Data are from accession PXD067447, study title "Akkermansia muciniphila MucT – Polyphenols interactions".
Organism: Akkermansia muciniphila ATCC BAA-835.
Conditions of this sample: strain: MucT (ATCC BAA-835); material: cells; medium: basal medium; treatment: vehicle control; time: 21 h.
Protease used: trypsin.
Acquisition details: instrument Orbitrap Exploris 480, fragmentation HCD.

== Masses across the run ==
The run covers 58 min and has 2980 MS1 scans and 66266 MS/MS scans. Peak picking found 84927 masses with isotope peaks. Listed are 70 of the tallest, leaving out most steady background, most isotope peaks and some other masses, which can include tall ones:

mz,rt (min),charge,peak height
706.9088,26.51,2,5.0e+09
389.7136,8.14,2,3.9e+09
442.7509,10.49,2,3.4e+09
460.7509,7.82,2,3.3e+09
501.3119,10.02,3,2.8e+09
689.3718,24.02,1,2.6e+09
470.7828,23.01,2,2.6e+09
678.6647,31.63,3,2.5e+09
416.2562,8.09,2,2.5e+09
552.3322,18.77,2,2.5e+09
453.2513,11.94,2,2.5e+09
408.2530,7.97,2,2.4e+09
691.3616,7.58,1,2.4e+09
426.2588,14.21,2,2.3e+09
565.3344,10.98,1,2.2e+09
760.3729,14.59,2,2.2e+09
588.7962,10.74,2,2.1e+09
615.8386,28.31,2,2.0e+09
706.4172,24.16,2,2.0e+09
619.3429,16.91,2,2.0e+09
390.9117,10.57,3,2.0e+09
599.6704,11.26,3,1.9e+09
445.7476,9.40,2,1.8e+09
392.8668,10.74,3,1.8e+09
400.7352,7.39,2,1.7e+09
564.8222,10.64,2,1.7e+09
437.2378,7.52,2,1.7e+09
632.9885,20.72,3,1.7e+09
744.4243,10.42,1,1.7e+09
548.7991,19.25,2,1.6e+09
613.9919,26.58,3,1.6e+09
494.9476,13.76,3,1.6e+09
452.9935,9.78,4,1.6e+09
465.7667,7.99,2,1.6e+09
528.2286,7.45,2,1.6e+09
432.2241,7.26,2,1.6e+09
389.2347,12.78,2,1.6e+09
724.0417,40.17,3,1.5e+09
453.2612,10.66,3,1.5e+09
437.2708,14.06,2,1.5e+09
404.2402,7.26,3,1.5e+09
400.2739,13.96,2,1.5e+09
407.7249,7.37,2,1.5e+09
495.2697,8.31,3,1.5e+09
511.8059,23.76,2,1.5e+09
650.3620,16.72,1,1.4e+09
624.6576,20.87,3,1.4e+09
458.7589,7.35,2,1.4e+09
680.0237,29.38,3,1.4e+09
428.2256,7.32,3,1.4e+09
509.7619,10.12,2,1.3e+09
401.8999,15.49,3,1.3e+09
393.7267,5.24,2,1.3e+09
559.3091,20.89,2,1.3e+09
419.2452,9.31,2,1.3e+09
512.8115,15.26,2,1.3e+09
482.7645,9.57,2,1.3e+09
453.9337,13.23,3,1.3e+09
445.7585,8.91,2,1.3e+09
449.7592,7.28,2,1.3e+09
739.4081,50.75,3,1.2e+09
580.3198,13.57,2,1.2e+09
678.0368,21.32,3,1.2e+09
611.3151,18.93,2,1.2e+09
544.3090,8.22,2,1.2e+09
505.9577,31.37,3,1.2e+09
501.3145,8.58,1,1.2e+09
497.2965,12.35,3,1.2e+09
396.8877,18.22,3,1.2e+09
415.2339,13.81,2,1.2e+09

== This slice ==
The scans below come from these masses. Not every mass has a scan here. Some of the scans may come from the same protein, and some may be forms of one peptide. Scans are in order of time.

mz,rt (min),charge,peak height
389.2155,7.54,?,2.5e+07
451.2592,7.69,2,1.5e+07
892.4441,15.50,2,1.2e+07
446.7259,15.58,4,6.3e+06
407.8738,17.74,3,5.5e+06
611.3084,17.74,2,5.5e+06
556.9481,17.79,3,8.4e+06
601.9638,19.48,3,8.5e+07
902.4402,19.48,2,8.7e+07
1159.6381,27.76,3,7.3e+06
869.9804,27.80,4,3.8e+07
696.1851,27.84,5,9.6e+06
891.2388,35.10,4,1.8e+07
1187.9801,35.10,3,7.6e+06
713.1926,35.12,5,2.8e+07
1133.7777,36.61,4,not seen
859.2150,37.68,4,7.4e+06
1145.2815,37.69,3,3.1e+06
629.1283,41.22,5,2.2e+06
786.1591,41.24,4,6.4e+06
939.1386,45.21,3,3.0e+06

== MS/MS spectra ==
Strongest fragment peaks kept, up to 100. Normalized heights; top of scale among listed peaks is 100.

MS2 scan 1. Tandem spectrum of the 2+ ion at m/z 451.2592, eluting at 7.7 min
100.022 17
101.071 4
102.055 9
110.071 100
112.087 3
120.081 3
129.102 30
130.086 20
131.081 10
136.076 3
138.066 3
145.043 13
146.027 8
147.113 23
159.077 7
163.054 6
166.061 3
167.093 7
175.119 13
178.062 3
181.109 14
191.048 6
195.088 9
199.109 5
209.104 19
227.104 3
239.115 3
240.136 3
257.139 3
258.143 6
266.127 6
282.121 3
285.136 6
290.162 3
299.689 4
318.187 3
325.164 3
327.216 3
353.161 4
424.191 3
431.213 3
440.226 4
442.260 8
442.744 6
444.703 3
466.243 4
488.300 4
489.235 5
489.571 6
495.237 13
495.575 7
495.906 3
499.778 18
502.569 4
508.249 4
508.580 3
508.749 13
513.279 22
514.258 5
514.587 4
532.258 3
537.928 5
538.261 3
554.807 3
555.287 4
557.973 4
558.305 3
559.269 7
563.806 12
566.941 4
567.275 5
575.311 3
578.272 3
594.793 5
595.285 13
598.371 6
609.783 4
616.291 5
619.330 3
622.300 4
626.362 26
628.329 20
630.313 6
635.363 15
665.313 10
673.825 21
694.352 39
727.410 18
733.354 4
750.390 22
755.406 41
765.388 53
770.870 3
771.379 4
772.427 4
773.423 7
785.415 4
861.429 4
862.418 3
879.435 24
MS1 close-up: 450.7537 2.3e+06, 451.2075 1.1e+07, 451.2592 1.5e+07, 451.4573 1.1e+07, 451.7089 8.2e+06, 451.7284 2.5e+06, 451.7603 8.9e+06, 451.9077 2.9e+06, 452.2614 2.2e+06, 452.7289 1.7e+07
Fragment ions: 147.113 y1, 327.216 b3, 513.279 b5, 257.139 b5 2+, 626.362 b6, 755.406 b7, 129.102 y1-H2O, 130.086 y1-NH3, 258.143 y2-H2O, 785.415 y7-NH3, 598.371 a6, 727.410 a7, 442.744 parent-NH3 2+, 102.055 immonium E, 112.087 immonium R-NH3
Plausible peptides:
  VARGELEK (85%)
Another precursor seems to contribute: HAVEQYR [z=2] - 175.119 y1, 209.104 b2, 466.243 y3, 595.285 y4, 694.352 y5, 765.388 y6

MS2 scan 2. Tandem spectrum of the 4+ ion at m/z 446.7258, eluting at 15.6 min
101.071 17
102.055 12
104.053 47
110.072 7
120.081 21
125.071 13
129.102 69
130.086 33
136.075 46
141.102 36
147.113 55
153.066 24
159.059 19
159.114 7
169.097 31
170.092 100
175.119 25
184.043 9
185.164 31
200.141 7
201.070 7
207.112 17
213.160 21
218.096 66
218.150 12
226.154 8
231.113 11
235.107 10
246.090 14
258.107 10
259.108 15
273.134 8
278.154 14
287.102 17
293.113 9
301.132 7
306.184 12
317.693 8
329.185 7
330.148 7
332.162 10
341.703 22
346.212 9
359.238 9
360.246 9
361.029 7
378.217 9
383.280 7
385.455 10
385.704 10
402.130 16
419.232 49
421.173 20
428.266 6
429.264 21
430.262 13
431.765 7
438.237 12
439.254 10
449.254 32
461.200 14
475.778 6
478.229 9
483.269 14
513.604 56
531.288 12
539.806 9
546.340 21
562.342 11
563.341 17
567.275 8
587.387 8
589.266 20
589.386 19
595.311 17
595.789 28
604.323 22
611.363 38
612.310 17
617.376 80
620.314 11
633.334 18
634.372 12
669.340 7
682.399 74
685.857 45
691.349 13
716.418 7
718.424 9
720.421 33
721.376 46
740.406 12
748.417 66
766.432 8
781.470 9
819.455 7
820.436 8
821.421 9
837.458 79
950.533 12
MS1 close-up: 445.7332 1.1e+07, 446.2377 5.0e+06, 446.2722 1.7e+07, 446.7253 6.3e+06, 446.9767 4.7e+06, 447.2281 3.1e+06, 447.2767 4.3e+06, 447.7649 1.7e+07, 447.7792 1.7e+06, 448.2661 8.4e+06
Fragment ions: 147.113 y1, 218.150 y2, 346.212 y3, 483.269 y4, 612.310 y5, 740.406 y6, 837.458 y7, 419.232 y7 2+, 950.533 y8, 475.778 y8 2+, 539.806 y9 2+, 604.323 y10 2+, 685.857 y11 2+, 721.376 y12 2+, 513.604 y13 3+, 385.455 y13 4+, 246.090 b2, 129.102 y1-H2O, 130.086 y1-NH3, 200.141 y2-H2O, 329.185 y3-NH3, 819.455 y7-H2O, 820.436 y7-NH3, 531.288 y9-NH3 2+, 218.096 a2, 332.162 int(PAY), 421.173 int(YEQ), 461.200 int(PAYE), 589.266 int(PAYEQ), 620.314 int(PKEHQ), 691.349 int(PKEHQA), 101.071 immonium Q, 102.055 immonium E, 104.053 immonium M, 110.072 immonium H, 136.075 immonium Y, 385.704 y13 4+ isotope
Plausible peptides:
  NMPAYEQLPKEHQAK (99%)

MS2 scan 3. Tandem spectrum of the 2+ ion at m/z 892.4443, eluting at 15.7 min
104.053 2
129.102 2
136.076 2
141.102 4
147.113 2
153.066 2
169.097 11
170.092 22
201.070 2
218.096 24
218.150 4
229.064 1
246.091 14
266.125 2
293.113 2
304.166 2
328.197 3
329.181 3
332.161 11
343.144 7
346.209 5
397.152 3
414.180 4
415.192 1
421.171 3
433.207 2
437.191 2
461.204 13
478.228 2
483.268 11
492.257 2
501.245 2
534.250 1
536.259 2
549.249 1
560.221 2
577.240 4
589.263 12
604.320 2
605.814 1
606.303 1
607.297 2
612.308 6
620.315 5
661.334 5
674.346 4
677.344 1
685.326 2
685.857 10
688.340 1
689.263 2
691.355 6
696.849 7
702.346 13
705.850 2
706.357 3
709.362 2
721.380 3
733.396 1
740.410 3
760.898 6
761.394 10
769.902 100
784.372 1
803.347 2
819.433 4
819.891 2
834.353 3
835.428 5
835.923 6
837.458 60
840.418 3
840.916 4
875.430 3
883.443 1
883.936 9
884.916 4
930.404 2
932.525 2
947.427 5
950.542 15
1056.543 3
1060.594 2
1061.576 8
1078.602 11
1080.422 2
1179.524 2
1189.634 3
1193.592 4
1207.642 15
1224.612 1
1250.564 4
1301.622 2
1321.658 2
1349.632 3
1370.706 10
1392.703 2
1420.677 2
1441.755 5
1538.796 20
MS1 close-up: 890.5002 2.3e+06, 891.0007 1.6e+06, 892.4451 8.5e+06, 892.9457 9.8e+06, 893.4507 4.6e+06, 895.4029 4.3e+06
The same neutral mass as scan 2, at another charge and at about the same time. The peaks in common include that scan's y4, y5, y6, y7, y8, y10 2+, y11 2+ and y12 2+.
Fragment ions: 147.113 y1, 218.150 y2, 346.209 y3, 483.268 y4, 612.308 y5, 740.410 y6, 837.458 y7, 950.542 y8, 1078.602 y9, 1207.642 y10, 604.320 y10 2+, 1370.706 y11, 685.857 y11 2+, 1441.755 y12, 721.380 y12 2+, 1538.796 y13, 769.902 y13 2+, 835.428 y14 2+, 246.091 b2, 343.144 b3, 414.180 b4, 577.240 b5, 834.353 b7, 947.427 b8, 1301.622 b11, 129.102 y1-H2O, 328.197 y3-H2O, 329.181 y3-NH3, 932.525 y8-H2O, 1060.594 y9-H2O, 1061.576 y9-NH3, 1189.634 y10-H2O, 677.344 y11-NH3 2+, 760.898 y13-H2O 2+, 761.394 y13-NH3 2+, 229.064 b2-NH3, 397.152 b4-NH3, 560.221 b5-NH3, 689.263 b6-NH3, 930.404 b8-NH3, 1420.677 b12-H2O, 218.096 a2, 549.249 a5, 883.443 parent-H2O 2+, 883.936 parent-NH3 2+, 141.102 int(PA-CO), 169.097 int(PA), 266.125 int(HQ), 293.113 int(YE), 332.161 int(PAY), 421.171 int(YEQ), 461.204 int(PAYE), 492.257 int(PKEH), 589.263 int(PAYEQ), 620.315 int(PKEHQ), 691.355 int(PKEHQA), 702.346 int(PAYEQL), 104.053 immonium M, 136.076 immonium Y, 835.923 y14 2+ isotope
Plausible peptides:
  NMPAYEQLPKEHQAK (99%)
Another precursor seems to contribute: NGGHAVAVYNPEDETGR [z=2] - 437.191 b5, 536.259 b6, 607.297 b7, 1179.524 y10, 1250.564 y11, 1349.632 y12

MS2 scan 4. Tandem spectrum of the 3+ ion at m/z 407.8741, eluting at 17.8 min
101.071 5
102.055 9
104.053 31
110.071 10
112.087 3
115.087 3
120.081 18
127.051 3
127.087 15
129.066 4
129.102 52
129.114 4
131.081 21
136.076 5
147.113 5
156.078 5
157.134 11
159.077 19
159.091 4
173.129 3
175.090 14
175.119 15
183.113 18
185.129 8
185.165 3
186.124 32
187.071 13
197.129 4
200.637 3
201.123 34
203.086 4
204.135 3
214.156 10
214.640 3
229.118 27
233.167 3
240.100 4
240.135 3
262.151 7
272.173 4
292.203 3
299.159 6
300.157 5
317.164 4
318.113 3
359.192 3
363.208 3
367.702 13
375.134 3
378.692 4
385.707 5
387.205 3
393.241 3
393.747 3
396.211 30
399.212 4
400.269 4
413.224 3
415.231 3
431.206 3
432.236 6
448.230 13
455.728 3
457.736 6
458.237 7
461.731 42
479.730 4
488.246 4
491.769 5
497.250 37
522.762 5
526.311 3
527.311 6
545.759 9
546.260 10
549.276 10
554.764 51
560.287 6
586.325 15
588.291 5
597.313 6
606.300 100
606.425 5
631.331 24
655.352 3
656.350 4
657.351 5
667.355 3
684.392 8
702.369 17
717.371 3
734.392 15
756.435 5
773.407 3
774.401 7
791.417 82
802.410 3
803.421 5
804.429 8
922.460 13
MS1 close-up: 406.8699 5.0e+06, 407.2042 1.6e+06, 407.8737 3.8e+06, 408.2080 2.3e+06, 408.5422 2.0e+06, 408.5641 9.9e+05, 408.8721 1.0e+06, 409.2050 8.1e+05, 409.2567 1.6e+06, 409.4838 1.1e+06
Fragment ions: 175.119 y1, 262.151 y2, 448.230 y3, 549.276 y4, 606.300 y5, 734.392 y6, 367.702 y6 2+, 791.417 y7, 396.211 y7 2+, 922.460 y8, 461.731 y8 2+, 497.250 y9 2+, 554.764 y10 2+, 229.118 b2, 300.157 b3, 431.206 y3-NH3, 588.291 y5-H2O, 717.371 y6-NH3, 359.192 y6-NH3 2+, 773.407 y7-H2O, 387.205 y7-H2O 2+, 488.246 y9-H2O 2+, 545.759 y10-H2O 2+, 378.692 b8-H2O 2+, 201.123 a2, 131.081 int(GT-CO), 159.077 int(GT), 175.090 int(AM-CO), 186.124 int(GK), 187.071 int(DA), 203.086 int(AM), 317.164 int(MGK), 318.113 int(DAM), 375.134 int(DAMG), 104.053 immonium M, 112.087 immonium R-NH3, 129.114 immonium R, 159.091 immonium W, 546.260 y10-H2O 2+ isotope
Plausible peptides:
  LDAMGKGTWSR (99%)

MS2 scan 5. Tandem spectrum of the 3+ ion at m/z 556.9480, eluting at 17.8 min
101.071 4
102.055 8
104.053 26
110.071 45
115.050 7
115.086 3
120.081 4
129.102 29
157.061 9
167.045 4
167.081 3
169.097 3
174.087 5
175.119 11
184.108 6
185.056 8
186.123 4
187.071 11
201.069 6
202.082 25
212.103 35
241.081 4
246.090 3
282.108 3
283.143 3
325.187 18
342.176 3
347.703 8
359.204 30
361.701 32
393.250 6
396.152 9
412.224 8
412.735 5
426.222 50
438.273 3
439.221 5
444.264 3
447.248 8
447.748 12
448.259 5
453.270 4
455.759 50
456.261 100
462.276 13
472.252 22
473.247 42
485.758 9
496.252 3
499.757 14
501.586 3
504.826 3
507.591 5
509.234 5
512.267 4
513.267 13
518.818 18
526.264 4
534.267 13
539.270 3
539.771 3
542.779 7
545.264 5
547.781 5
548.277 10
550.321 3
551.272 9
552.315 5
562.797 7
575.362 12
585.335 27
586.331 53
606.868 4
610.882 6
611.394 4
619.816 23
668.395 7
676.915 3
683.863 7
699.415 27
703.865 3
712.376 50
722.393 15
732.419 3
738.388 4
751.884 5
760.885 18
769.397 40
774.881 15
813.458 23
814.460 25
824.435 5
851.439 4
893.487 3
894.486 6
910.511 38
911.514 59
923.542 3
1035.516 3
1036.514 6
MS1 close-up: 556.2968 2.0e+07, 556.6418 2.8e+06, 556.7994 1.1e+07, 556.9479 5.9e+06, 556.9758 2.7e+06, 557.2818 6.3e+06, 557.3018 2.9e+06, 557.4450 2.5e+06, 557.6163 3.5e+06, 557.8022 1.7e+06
Fragment ions: 175.119 y1, 439.221 y3, 552.315 y4, 738.388 y5, 894.486 y6, 447.748 y6 2+, 512.267 y7 2+, 562.797 y8 2+, 619.816 y9 2+, 683.863 y10 2+, 712.376 y11 2+, 769.397 y12 2+, 513.267 y12 3+, 246.090 b2, 703.865 y11-NH3 2+, 760.885 y12-NH3 2+, 551.272 parent-NH3 3+, 102.055 immonium E, 104.053 immonium M
Plausible peptides:
  MNGKNTERWIYTR (99%)
Another precursor seems to contribute: SNPNLLNPSR [z=2] - 202.082 b2, 359.204 y3, 473.247 y4, 526.264 b5, 586.331 y5, 699.415 y6, 813.458 y7, 910.511 y8

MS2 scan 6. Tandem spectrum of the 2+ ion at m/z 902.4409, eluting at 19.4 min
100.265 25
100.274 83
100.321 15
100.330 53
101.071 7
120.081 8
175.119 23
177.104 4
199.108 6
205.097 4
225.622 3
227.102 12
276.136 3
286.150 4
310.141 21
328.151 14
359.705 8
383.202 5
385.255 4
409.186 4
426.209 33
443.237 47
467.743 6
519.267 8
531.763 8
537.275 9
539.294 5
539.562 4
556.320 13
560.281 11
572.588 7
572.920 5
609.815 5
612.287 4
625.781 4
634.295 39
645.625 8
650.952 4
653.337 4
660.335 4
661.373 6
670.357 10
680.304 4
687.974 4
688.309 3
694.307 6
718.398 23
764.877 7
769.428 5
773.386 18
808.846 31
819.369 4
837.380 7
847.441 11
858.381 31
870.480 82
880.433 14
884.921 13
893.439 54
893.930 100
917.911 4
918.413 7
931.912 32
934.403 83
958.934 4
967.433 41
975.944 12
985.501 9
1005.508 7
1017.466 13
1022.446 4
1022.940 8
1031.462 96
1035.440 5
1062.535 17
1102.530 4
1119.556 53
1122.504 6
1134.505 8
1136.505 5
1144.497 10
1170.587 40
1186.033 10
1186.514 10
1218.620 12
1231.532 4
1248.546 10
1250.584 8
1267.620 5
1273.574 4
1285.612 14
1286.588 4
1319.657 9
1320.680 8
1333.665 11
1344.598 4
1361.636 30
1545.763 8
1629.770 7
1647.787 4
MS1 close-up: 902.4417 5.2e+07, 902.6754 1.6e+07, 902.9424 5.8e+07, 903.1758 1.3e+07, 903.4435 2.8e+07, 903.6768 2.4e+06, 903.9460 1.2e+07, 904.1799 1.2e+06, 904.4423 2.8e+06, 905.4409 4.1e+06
Fragment ions: 175.119 y1, 443.237 y4, 556.320 y5, 670.357 y6, 769.428 y7, 870.480 y8, 985.501 y9, 1170.587 y11, 1285.612 y12, 764.877 y14 2+, 205.097 b2, 276.136 b3, 519.267 b5, 634.295 b6, 819.369 b8, 934.403 b9, 1035.440 b10, 1134.505 b11, 1248.546 b12, 1361.636 b13, 1629.770 b16, 426.209 y4-NH3, 539.294 y5-NH3, 653.337 y6-NH3, 1231.532 b12-NH3, 177.104 a2, 893.439 parent-H2O 2+, 893.930 parent-NH3 2+, 101.071 immonium Q, 120.081 immonium F
Plausible peptides:
  GFASRDGQDTVNLPGNR (99%)
Another precursor seems to contribute: NAEQQERHEQHGGDVFAQPETVGGASEGPFNKR [z=4] - 661.373 y5, 718.398 y6, 847.441 y7, 1005.508 y9, 1062.535 y10, 1119.556 y11, 1218.620 y12, 1545.763 y15

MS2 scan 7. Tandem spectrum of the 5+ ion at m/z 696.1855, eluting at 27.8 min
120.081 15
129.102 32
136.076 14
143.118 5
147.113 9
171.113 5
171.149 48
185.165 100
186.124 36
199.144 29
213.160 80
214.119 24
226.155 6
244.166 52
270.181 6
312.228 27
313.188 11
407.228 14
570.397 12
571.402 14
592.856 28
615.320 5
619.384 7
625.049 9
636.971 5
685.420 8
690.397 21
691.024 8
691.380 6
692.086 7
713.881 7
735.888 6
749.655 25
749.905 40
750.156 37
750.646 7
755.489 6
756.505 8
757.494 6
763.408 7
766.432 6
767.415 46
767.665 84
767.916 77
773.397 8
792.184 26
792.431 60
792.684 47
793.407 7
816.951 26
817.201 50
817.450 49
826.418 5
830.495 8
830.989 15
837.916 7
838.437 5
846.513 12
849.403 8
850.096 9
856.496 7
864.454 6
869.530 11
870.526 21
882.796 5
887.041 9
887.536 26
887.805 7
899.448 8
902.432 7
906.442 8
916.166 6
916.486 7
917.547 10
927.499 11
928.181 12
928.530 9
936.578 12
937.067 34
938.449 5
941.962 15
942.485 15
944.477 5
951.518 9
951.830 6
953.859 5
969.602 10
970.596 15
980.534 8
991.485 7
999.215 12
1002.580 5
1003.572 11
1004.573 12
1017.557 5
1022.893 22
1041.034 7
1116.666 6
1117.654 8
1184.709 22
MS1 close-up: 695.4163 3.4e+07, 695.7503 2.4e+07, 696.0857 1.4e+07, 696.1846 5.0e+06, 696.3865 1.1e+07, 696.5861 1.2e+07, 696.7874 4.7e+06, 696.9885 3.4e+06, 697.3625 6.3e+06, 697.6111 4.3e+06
Fragment ions: 147.113 y1, 244.166 y2, 407.228 y3, 619.384 y5, 846.513 y8, 917.547 y9, 1184.709 y12, 592.856 y12 2+, 685.420 y14 2+, 927.499 y27 3+, 213.160 b2, 312.228 b3, 129.102 y1-H2O, 226.155 y2-H2O, 185.165 a2, 270.181 int(VVA), 136.076 immonium Y
Plausible peptides:
  LVVVAGSAGNGKEERPTPMVDGKPGLAGGIVIYPK (90%)

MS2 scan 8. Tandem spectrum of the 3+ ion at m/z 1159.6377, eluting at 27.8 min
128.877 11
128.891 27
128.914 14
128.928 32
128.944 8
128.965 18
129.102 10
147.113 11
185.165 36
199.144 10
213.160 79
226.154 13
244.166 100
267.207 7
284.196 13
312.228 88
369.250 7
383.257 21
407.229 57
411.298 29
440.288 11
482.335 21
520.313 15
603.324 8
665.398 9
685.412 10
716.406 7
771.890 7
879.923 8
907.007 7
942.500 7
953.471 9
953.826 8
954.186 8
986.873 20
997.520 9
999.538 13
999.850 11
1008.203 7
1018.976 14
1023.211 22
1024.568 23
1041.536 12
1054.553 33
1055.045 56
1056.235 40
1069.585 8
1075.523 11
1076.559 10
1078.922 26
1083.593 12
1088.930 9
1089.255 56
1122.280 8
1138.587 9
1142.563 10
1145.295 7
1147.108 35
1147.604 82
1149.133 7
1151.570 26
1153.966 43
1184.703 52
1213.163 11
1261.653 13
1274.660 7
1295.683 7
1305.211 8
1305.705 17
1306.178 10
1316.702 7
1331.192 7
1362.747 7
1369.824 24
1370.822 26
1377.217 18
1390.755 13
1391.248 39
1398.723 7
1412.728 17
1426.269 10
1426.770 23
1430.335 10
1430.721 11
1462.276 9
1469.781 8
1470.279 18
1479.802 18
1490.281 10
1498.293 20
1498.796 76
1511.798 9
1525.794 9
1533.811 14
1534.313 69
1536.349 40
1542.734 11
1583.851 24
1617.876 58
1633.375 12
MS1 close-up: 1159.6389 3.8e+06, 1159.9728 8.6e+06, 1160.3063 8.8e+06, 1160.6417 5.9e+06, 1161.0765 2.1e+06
The same neutral mass as scan 7, in a different charge state and at about the same time. Shared peaks include that scan's b2, b3, y1, y2, y3, y12 and y14 2+.
Fragment ions: 147.113 y1, 244.166 y2, 407.229 y3, 520.313 y4, 1184.703 y12, 1369.824 y14, 685.412 y14 2+, 1305.211 y25 2+, 1390.755 y27 2+, 1426.269 y28 2+, 1469.781 y29 2+, 1498.293 y30 2+, 1533.811 y31 2+, 213.160 b2, 312.228 b3, 411.298 b4, 482.335 b5, 1054.553 b21 2+, 1147.108 b23 2+, 129.102 y1-H2O, 226.154 y2-H2O, 1138.587 b23-NH3 2+, 1470.279 b31-H2O 2+, 185.165 a2, 1153.966 parent-NH3 3+, 369.250 int(VVVA), 1147.604 b23 2+ isotope, 1305.705 y25 2+ isotope, 1370.822 y14 isotope, 1391.248 y27 2+ isotope, 1426.770 y28 2+ isotope
Plausible peptides:
  LVVVAGSAGNGKEERPTPMVDGKPGLAGGIVIYPK (90%)

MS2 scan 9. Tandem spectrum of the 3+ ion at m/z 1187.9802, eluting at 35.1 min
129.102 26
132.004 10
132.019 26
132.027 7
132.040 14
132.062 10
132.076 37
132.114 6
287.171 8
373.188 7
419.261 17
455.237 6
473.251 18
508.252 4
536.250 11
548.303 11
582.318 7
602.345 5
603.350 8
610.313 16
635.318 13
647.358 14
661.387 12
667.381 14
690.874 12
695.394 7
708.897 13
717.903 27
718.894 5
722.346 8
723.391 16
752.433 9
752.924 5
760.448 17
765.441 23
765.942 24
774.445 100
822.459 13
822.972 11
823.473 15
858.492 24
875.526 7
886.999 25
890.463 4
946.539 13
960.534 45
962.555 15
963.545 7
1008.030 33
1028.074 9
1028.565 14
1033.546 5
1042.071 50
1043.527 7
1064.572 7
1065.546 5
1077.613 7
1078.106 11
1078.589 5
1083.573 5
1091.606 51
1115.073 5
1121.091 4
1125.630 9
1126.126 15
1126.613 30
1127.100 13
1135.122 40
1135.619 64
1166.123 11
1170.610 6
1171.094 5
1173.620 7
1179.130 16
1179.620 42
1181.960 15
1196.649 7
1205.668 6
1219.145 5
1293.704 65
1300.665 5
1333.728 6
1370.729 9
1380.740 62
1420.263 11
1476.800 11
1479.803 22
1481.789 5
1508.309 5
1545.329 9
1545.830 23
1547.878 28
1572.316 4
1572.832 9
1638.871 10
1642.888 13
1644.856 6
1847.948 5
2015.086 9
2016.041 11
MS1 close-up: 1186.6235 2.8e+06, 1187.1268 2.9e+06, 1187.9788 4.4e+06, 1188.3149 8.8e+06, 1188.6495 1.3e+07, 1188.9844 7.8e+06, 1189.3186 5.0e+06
Fragment ions: 419.261 y4, 548.303 y5, 661.387 y6, 875.526 y8, 962.555 y9, 1125.630 y10, 1196.649 y11, 1293.704 y12, 647.358 y12 2+, 1380.740 y13, 690.874 y13 2+, 1479.803 y14, 1642.888 y15, 2015.086 y19, 1008.030 y19 2+, 1064.572 y20 2+, 1115.073 y21 2+, 1179.130 y22 2+, 1370.729 y25 2+, 1420.263 y26 2+, 1476.800 y27 2+, 1545.329 y28 2+, 287.171 b3, 473.251 b4, 610.313 b5, 723.391 b6, 822.459 b7, 1205.668 b10, 603.350 b10 2+, 1333.728 b11, 667.381 b11 2+, 717.903 b12 2+, 1547.878 b13, 774.445 b13 2+, 822.972 b14 2+, 858.492 b15 2+, 886.999 b16 2+, 960.534 b17 2+, 1042.071 b18 2+, 1091.606 b19 2+, 1135.122 b20 2+, 1219.145 b22 2+, 1572.316 b28 2+, 129.102 y1-H2O, 1179.620 y11-NH3, 1170.610 y22-NH3 2+, 455.237 b4-H2O, 708.897 b12-H2O 2+, 765.441 b13-H2O 2+, 765.942 b13-NH3 2+, 1033.546 b18-NH3 2+, 1126.126 b20-H2O 2+, 1126.613 b20-NH3 2+, 582.318 a5, 695.394 a6, 1181.960 parent-H2O 3+, 373.188 int(PAGF), 536.250 int(PAGFY), 635.318 int(PAGFYV), 823.473 b14 2+ isotope, 1135.619 b20 2+ isotope, 1545.830 y28 2+ isotope
Plausible peptides:
  TGKWHLVNRLQTLPAGFYVSPAYSTLLEGSKK (99%)

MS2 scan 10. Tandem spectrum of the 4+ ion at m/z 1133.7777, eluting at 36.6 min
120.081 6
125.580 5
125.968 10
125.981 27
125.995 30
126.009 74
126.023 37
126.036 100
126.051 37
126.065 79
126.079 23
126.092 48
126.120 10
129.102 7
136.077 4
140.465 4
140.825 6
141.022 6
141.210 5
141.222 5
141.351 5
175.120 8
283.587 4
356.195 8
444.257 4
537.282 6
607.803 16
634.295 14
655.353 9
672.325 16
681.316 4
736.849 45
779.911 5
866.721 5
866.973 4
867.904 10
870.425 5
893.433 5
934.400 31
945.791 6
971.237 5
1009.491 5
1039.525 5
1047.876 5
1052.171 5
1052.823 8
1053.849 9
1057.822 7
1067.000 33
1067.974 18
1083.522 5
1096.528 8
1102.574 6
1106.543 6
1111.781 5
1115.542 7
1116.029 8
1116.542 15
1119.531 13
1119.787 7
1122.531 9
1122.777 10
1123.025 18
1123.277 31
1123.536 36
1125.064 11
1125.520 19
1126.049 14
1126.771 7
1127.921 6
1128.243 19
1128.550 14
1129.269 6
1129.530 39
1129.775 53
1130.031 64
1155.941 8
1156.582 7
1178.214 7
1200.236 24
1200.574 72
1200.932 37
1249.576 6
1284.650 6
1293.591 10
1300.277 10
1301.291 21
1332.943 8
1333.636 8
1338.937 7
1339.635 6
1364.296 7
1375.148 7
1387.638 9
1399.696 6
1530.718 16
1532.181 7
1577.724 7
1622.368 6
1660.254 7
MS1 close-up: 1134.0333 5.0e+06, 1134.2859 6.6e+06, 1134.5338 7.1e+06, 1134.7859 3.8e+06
Relative to scan 6, this peptide measures about 2728.21 Da heavier. Recurring here: that scan's b6, b9 and y1.
Fragment ions: 175.120 y1, 444.257 y4, 655.353 y6, 607.803 y11 2+, 672.325 y12 2+, 736.849 y13 2+, 867.904 y15 2+, 1200.574 y20 2+, 1057.822 y27 3+, 1200.236 y31 3+, 1300.277 y34 3+, 1119.531 y39 4+, 634.295 b6, 934.400 b9, 681.316 b13 2+, 893.433 b17 2+, 1009.491 b19 2+, 1067.000 b20 2+, 1123.536 b21 2+, 1530.718 b27 2+, 356.195 y3-NH3, 1249.576 y21-NH3 2+, 1577.724 y27-NH3 2+, 1129.269 parent-H2O 4+, 1129.530 parent-NH3 4+, 120.081 immonium F, 136.077 immonium Y, 1119.787 y39 4+ isotope, 1129.775 parent-NH3 4+ isotope, 1130.031 parent-NH3 4+ 2nd isotope
Plausible peptides:
  GFASRDGQDTVNLPGNRMTDIYFIEFDEEGRMSQPNAPTR (90%)

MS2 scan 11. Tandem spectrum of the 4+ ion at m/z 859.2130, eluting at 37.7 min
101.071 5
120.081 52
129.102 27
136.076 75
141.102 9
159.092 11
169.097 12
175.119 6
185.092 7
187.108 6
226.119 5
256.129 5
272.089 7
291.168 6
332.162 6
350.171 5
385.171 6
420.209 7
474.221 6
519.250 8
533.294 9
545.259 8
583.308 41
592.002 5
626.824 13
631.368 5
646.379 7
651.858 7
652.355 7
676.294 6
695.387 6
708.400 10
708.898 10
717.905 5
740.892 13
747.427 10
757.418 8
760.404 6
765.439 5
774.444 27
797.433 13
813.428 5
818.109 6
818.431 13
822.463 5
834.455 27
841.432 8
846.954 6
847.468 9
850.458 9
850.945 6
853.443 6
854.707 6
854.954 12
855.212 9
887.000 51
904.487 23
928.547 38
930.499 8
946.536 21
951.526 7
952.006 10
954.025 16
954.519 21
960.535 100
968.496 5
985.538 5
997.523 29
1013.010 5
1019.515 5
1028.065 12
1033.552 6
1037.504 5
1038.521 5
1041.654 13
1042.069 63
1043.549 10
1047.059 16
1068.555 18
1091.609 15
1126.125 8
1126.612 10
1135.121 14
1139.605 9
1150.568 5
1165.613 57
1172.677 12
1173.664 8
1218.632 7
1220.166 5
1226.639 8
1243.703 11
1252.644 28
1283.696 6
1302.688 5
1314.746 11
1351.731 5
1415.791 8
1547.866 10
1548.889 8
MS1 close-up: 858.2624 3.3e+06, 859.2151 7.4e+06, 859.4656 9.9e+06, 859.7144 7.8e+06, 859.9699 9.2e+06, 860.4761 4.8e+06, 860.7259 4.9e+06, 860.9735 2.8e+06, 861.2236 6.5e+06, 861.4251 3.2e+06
Against scan 9, this peptide measures about 128.10 Da lighter. The peaks in common include that scan's b12 2+, b13, b13 2+, b16 2+, b17 2+, b18 2+, b19 2+ and b20 2+. Shifted by that mass: that scan's y4 to 291.168 (y3 here), y5 to 420.209 (y4 here), y6 to 533.294 (y5 here), y8 to 747.427 (y7 here), y9 to 834.455 (y8 here).
Fragment ions: 291.168 y3, 420.209 y4, 533.294 y5, 646.379 y6, 747.427 y7, 834.455 y8, 997.523 y9, 1068.555 y10, 1165.613 y11, 583.308 y11 2+, 1252.644 y12, 626.824 y12 2+, 904.487 y25 3+, 822.463 b7, 717.905 b12 2+, 1547.866 b13, 774.444 b13 2+, 887.000 b16 2+, 960.535 b17 2+, 1042.069 b18 2+, 1091.609 b19 2+, 1135.121 b20 2+, 129.102 y1-H2O, 708.898 b12-H2O 2+, 765.439 b13-H2O 2+, 951.526 b17-H2O 2+, 1033.552 b18-NH3 2+, 1126.125 b20-H2O 2+, 1126.612 b20-NH3 2+, 854.707 parent-H2O 4+, 854.954 parent-NH3 4+, 141.102 int(PA-CO), 169.097 int(PA), 185.092 int(SP), 187.108 int(VS), 226.119 int(PAG), 256.129 int(SPA), 332.162 int(PAY), 350.171 int(YVS), 101.071 immonium Q, 120.081 immonium F, 136.076 immonium Y, 159.092 immonium W, 855.212 parent-NH3 4+ isotope
Plausible peptides:
  TGKWHLVNRLQTLPAGFYVSPAYSTLLEGSK (99%)
Another precursor seems to contribute: DSSIAAMLPVLKDASAK [z=2] - 474.221 b5, 545.259 b6, 676.294 b7, 928.547 y9, 1172.677 y11, 1243.703 y12, 1314.746 y13

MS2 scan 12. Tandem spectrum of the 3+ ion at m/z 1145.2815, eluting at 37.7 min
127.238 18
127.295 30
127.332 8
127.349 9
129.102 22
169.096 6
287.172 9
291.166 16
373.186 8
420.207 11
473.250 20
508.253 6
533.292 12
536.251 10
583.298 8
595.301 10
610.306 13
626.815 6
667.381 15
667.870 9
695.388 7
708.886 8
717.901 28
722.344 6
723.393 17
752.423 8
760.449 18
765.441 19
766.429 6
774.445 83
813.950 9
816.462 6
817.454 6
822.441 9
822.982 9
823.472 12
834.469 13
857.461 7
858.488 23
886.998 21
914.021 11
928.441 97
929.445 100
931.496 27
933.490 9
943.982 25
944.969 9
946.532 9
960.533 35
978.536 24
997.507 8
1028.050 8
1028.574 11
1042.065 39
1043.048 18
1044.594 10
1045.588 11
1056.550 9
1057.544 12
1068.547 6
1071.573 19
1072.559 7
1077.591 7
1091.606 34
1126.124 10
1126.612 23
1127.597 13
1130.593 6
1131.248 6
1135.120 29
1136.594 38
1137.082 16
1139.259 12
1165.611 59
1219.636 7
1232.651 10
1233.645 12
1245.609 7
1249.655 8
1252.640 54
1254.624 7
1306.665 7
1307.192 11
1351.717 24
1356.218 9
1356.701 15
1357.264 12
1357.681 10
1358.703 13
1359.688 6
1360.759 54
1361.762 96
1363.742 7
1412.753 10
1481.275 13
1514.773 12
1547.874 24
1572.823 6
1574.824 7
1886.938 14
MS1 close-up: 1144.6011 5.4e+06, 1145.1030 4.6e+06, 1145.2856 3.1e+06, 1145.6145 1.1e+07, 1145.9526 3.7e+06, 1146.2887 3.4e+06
Same neutral mass as scan 11, in a different charge state and at about the same time. Shared peaks include that scan's y5, y8, y9, y10, y11, y11 2+, y12 and y12 2+.
Fragment ions: 291.166 y3, 420.207 y4, 533.292 y5, 834.469 y8, 997.507 y9, 1068.547 y10, 1165.611 y11, 583.298 y11 2+, 1252.640 y12, 626.815 y12 2+, 1351.717 y13, 1514.773 y14, 1886.938 y18, 943.982 y18 2+, 1249.655 y23 2+, 1306.665 y24 2+, 1356.218 y25 2+, 1412.753 y26 2+, 1481.275 y27 2+, 287.172 b3, 473.250 b4, 610.306 b5, 723.393 b6, 667.381 b11 2+, 717.901 b12 2+, 1547.874 b13, 774.445 b13 2+, 822.982 b14 2+, 858.488 b15 2+, 886.998 b16 2+, 960.533 b17 2+, 1042.065 b18 2+, 1091.606 b19 2+, 1135.120 b20 2+, 129.102 y1-H2O, 816.462 y8-H2O, 708.886 b12-H2O 2+, 765.441 b13-H2O 2+, 813.950 b14-H2O 2+, 1126.124 b20-H2O 2+, 1126.612 b20-NH3 2+, 1139.259 parent-H2O 3+, 169.096 int(PA), 373.186 int(PAGF), 536.251 int(PAGFY)
Plausible peptides:
  TGKWHLVNRLQTLPAGFYVSPAYSTLLEGSK (99%)

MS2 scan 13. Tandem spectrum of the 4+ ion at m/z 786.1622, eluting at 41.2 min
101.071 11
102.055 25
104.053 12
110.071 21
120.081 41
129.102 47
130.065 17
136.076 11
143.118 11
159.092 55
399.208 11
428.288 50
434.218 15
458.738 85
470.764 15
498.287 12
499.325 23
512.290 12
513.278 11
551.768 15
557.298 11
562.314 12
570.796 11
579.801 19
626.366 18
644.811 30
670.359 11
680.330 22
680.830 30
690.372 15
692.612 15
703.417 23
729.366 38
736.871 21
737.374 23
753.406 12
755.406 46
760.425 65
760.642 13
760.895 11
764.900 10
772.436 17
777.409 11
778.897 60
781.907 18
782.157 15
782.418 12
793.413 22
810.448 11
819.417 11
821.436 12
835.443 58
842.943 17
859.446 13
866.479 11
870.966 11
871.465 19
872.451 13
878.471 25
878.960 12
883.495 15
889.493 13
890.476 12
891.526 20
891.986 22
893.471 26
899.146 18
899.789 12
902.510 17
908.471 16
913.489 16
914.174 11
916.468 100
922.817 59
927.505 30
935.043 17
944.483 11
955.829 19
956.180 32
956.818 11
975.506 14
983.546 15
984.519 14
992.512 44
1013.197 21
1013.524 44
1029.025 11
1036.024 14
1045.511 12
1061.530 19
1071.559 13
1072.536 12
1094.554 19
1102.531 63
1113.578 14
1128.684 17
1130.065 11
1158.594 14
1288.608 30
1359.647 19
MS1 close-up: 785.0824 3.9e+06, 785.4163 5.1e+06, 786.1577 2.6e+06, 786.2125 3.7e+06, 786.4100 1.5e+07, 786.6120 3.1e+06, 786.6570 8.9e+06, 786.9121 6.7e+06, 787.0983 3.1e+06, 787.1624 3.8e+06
Against scan 1, the neutral mass is about 2240.12 Da heavier. The peaks in common include that scan's b5, b6 and b7.
Fragment ions: 434.218 y4, 562.314 y5, 690.372 y6, 819.417 y7, 916.468 y8, 458.738 y8 2+, 1045.511 y9, 1102.531 y10, 551.768 y10 2+, 1288.608 y11, 644.811 y11 2+, 1359.647 y12, 680.330 y12 2+, 736.871 y13 2+, 793.413 y14 2+, 842.943 y15 2+, 878.471 y16 2+, 992.512 y18 2+, 1036.024 y19 2+, 1130.065 y21 2+, 513.278 b5, 626.366 b6, 755.406 b7, 883.495 b8, 470.764 b9 2+, 1071.559 b10, 1158.594 b11, 579.801 b11 2+, 729.366 b14 2+, 778.897 b15 2+, 835.443 b16 2+, 557.298 b16 3+, 891.986 b17 2+, 927.505 b18 2+, 1113.578 b21 2+, 866.479 b8-NH3, 570.796 b11-H2O 2+, 143.118 a2, 781.907 parent-NH3 4+, 399.208 int(PMAV), 512.290 int(PMAVL), 101.071 immonium Q, 102.055 immonium E, 104.053 immonium M, 159.092 immonium W, 680.830 y12 2+ isotope, 737.374 y13 2+ isotope, 782.157 parent-NH3 4+ isotope
Plausible peptides:
  VARGELEKGMSPMAVLLAWGEPEQKMAGR (90%)
Another precursor seems to contribute: ESLRYGAEVFHALKDVLHDRGLSTAVGDEGGFAPALK [z=5] - 428.288 y4, 499.325 y5, 703.417 y7, 1061.530 y11

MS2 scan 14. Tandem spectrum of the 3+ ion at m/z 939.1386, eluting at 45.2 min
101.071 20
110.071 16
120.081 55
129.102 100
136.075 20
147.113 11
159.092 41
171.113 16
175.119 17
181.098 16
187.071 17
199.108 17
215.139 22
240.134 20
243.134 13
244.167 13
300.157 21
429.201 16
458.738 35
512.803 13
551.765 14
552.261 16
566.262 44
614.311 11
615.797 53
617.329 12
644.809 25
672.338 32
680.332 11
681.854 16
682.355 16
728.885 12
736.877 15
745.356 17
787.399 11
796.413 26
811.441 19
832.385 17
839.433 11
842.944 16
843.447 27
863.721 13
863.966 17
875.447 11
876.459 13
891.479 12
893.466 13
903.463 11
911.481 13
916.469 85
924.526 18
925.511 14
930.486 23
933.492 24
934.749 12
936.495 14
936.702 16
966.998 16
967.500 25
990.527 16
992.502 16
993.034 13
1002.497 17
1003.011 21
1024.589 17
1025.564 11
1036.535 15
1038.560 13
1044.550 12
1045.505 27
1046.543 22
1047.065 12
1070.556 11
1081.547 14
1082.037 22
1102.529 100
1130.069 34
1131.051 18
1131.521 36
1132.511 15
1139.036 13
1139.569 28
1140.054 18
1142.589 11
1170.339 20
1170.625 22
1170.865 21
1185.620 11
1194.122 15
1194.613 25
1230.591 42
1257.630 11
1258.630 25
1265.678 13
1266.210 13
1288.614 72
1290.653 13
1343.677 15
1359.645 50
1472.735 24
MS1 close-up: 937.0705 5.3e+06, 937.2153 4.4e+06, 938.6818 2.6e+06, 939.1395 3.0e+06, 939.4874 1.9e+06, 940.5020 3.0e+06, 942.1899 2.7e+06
Compared with scan 13, this peptide measures about 326.23 Da lighter. The peaks in common include that scan's y11, y11 2+, y12, y12 2+, y13 2+, y15 2+, y18 2+ and y21 2+. Moved by the same mass, divided by the ion's charge: that scan's b11 to 832.385 (b8 here), b14 2+ to 566.262 (b11 2+ here), b15 2+ to 615.797 (b12 2+ here), b16 2+ to 672.338 (b13 2+ here), b17 2+ to 728.885 (b14 2+ here).
Fragment ions: 175.119 y1, 916.469 y8, 458.738 y8 2+, 1045.505 y9, 1102.529 y10, 551.765 y10 2+, 1288.614 y11, 644.809 y11 2+, 1359.645 y12, 680.332 y12 2+, 1472.735 y13, 736.877 y13 2+, 842.944 y15 2+, 992.502 y18 2+, 1130.069 y21 2+, 1194.122 y22 2+, 1258.630 y23 2+, 187.071 b2, 300.157 b3, 429.201 b4, 614.311 b6, 745.356 b7, 832.385 b8, 1131.521 b11, 566.262 b11 2+, 1230.591 b12, 615.797 b12 2+, 1343.677 b13, 672.338 b13 2+, 728.885 b14 2+, 171.113 int(AV), 215.139 int(EL-CO), 243.134 int(EL), 101.071 immonium Q, 159.092 immonium W, 843.447 y15 2+ isotope, 1194.613 y22 2+ isotope
Plausible peptides:
  GELEKGMSPMAVLLAWGEPEQKMAGR (99%)

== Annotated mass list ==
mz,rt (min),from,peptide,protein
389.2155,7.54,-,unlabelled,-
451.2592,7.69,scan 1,VARGELEK,Lipoprotein (B2UQJ5)
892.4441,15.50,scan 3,NMPAYEQLPKEHQAK,Lipoprotein (B2UQJ5)
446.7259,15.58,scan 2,NMPAYEQLPKEHQAK,Lipoprotein (B2UQJ5)
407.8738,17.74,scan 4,LDAMGKGTWSR,Prepilin-type N-terminal cleavage/methylation domain-containing protein (B2ULF7)
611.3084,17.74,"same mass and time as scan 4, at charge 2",LDAMGKGTWSR,Prepilin-type N-terminal cleavage/methylation domain-containing protein (B2ULF7)
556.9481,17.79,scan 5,MNGKNTERWIYTR,Lipoprotein (B2UQJ5)
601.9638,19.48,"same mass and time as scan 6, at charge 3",GFASRDGQDTVNLPGNR,Prepilin-type N-terminal cleavage/methylation domain-containing protein (B2ULF7)
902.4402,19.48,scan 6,GFASRDGQDTVNLPGNR,Prepilin-type N-terminal cleavage/methylation domain-containing protein (B2ULF7)
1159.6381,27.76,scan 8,LVVVAGSAGNGKEERPTPMVDGKPGLAGGIVIYPK,Prepilin-type N-terminal cleavage/methylation domain-containing protein (B2ULF7)
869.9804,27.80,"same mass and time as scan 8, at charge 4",LVVVAGSAGNGKEERPTPMVDGKPGLAGGIVIYPK,Prepilin-type N-terminal cleavage/methylation domain-containing protein (B2ULF7)
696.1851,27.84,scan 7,LVVVAGSAGNGKEERPTPMVDGKPGLAGGIVIYPK,Prepilin-type N-terminal cleavage/methylation domain-containing protein (B2ULF7)
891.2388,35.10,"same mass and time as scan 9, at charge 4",TGKWHLVNRLQTLPAGFYVSPAYSTLLEGSKK,Prepilin-type N-terminal cleavage/methylation domain-containing protein (B2ULF7)
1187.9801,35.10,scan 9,TGKWHLVNRLQTLPAGFYVSPAYSTLLEGSKK,Prepilin-type N-terminal cleavage/methylation domain-containing protein (B2ULF7)
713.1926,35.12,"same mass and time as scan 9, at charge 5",TGKWHLVNRLQTLPAGFYVSPAYSTLLEGSKK,Prepilin-type N-terminal cleavage/methylation domain-containing protein (B2ULF7)
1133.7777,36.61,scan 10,GFASRDGQDTVNLPGNRMTDIYFIEFDEEGRMSQPNAPTR,Prepilin-type N-terminal cleavage/methylation domain-containing protein (B2ULF7)
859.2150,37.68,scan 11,TGKWHLVNRLQTLPAGFYVSPAYSTLLEGSK,Prepilin-type N-terminal cleavage/methylation domain-containing protein (B2ULF7)
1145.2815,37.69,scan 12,TGKWHLVNRLQTLPAGFYVSPAYSTLLEGSK,Prepilin-type N-terminal cleavage/methylation domain-containing protein (B2ULF7)
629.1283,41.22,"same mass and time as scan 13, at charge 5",VARGELEKGMSPMAVLLAWGEPEQKMAGR,Lipoprotein (B2UQJ5)
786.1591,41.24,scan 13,VARGELEKGMSPMAVLLAWGEPEQKMAGR,Lipoprotein (B2UQJ5)
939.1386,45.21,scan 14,GELEKGMSPMAVLLAWGEPEQKMAGR,Lipoprotein (B2UQJ5)

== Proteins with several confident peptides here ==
- Scans 1, 2, 3, 5, 13 and 14: 5 peptides of Lipoprotein (Amuc_0897, B2UQJ5). These scans cover residues 32-88 of its 145 residues.
- Scans 4, 6, 7, 8, 9, 10, 11 and 12: 6 peptides of Prepilin-type N-terminal cleavage/methylation domain-containing protein (Amuc_1523, B2ULF7). These scans cover residues 82-92, 118-149 and 159-233 of its 248 residues.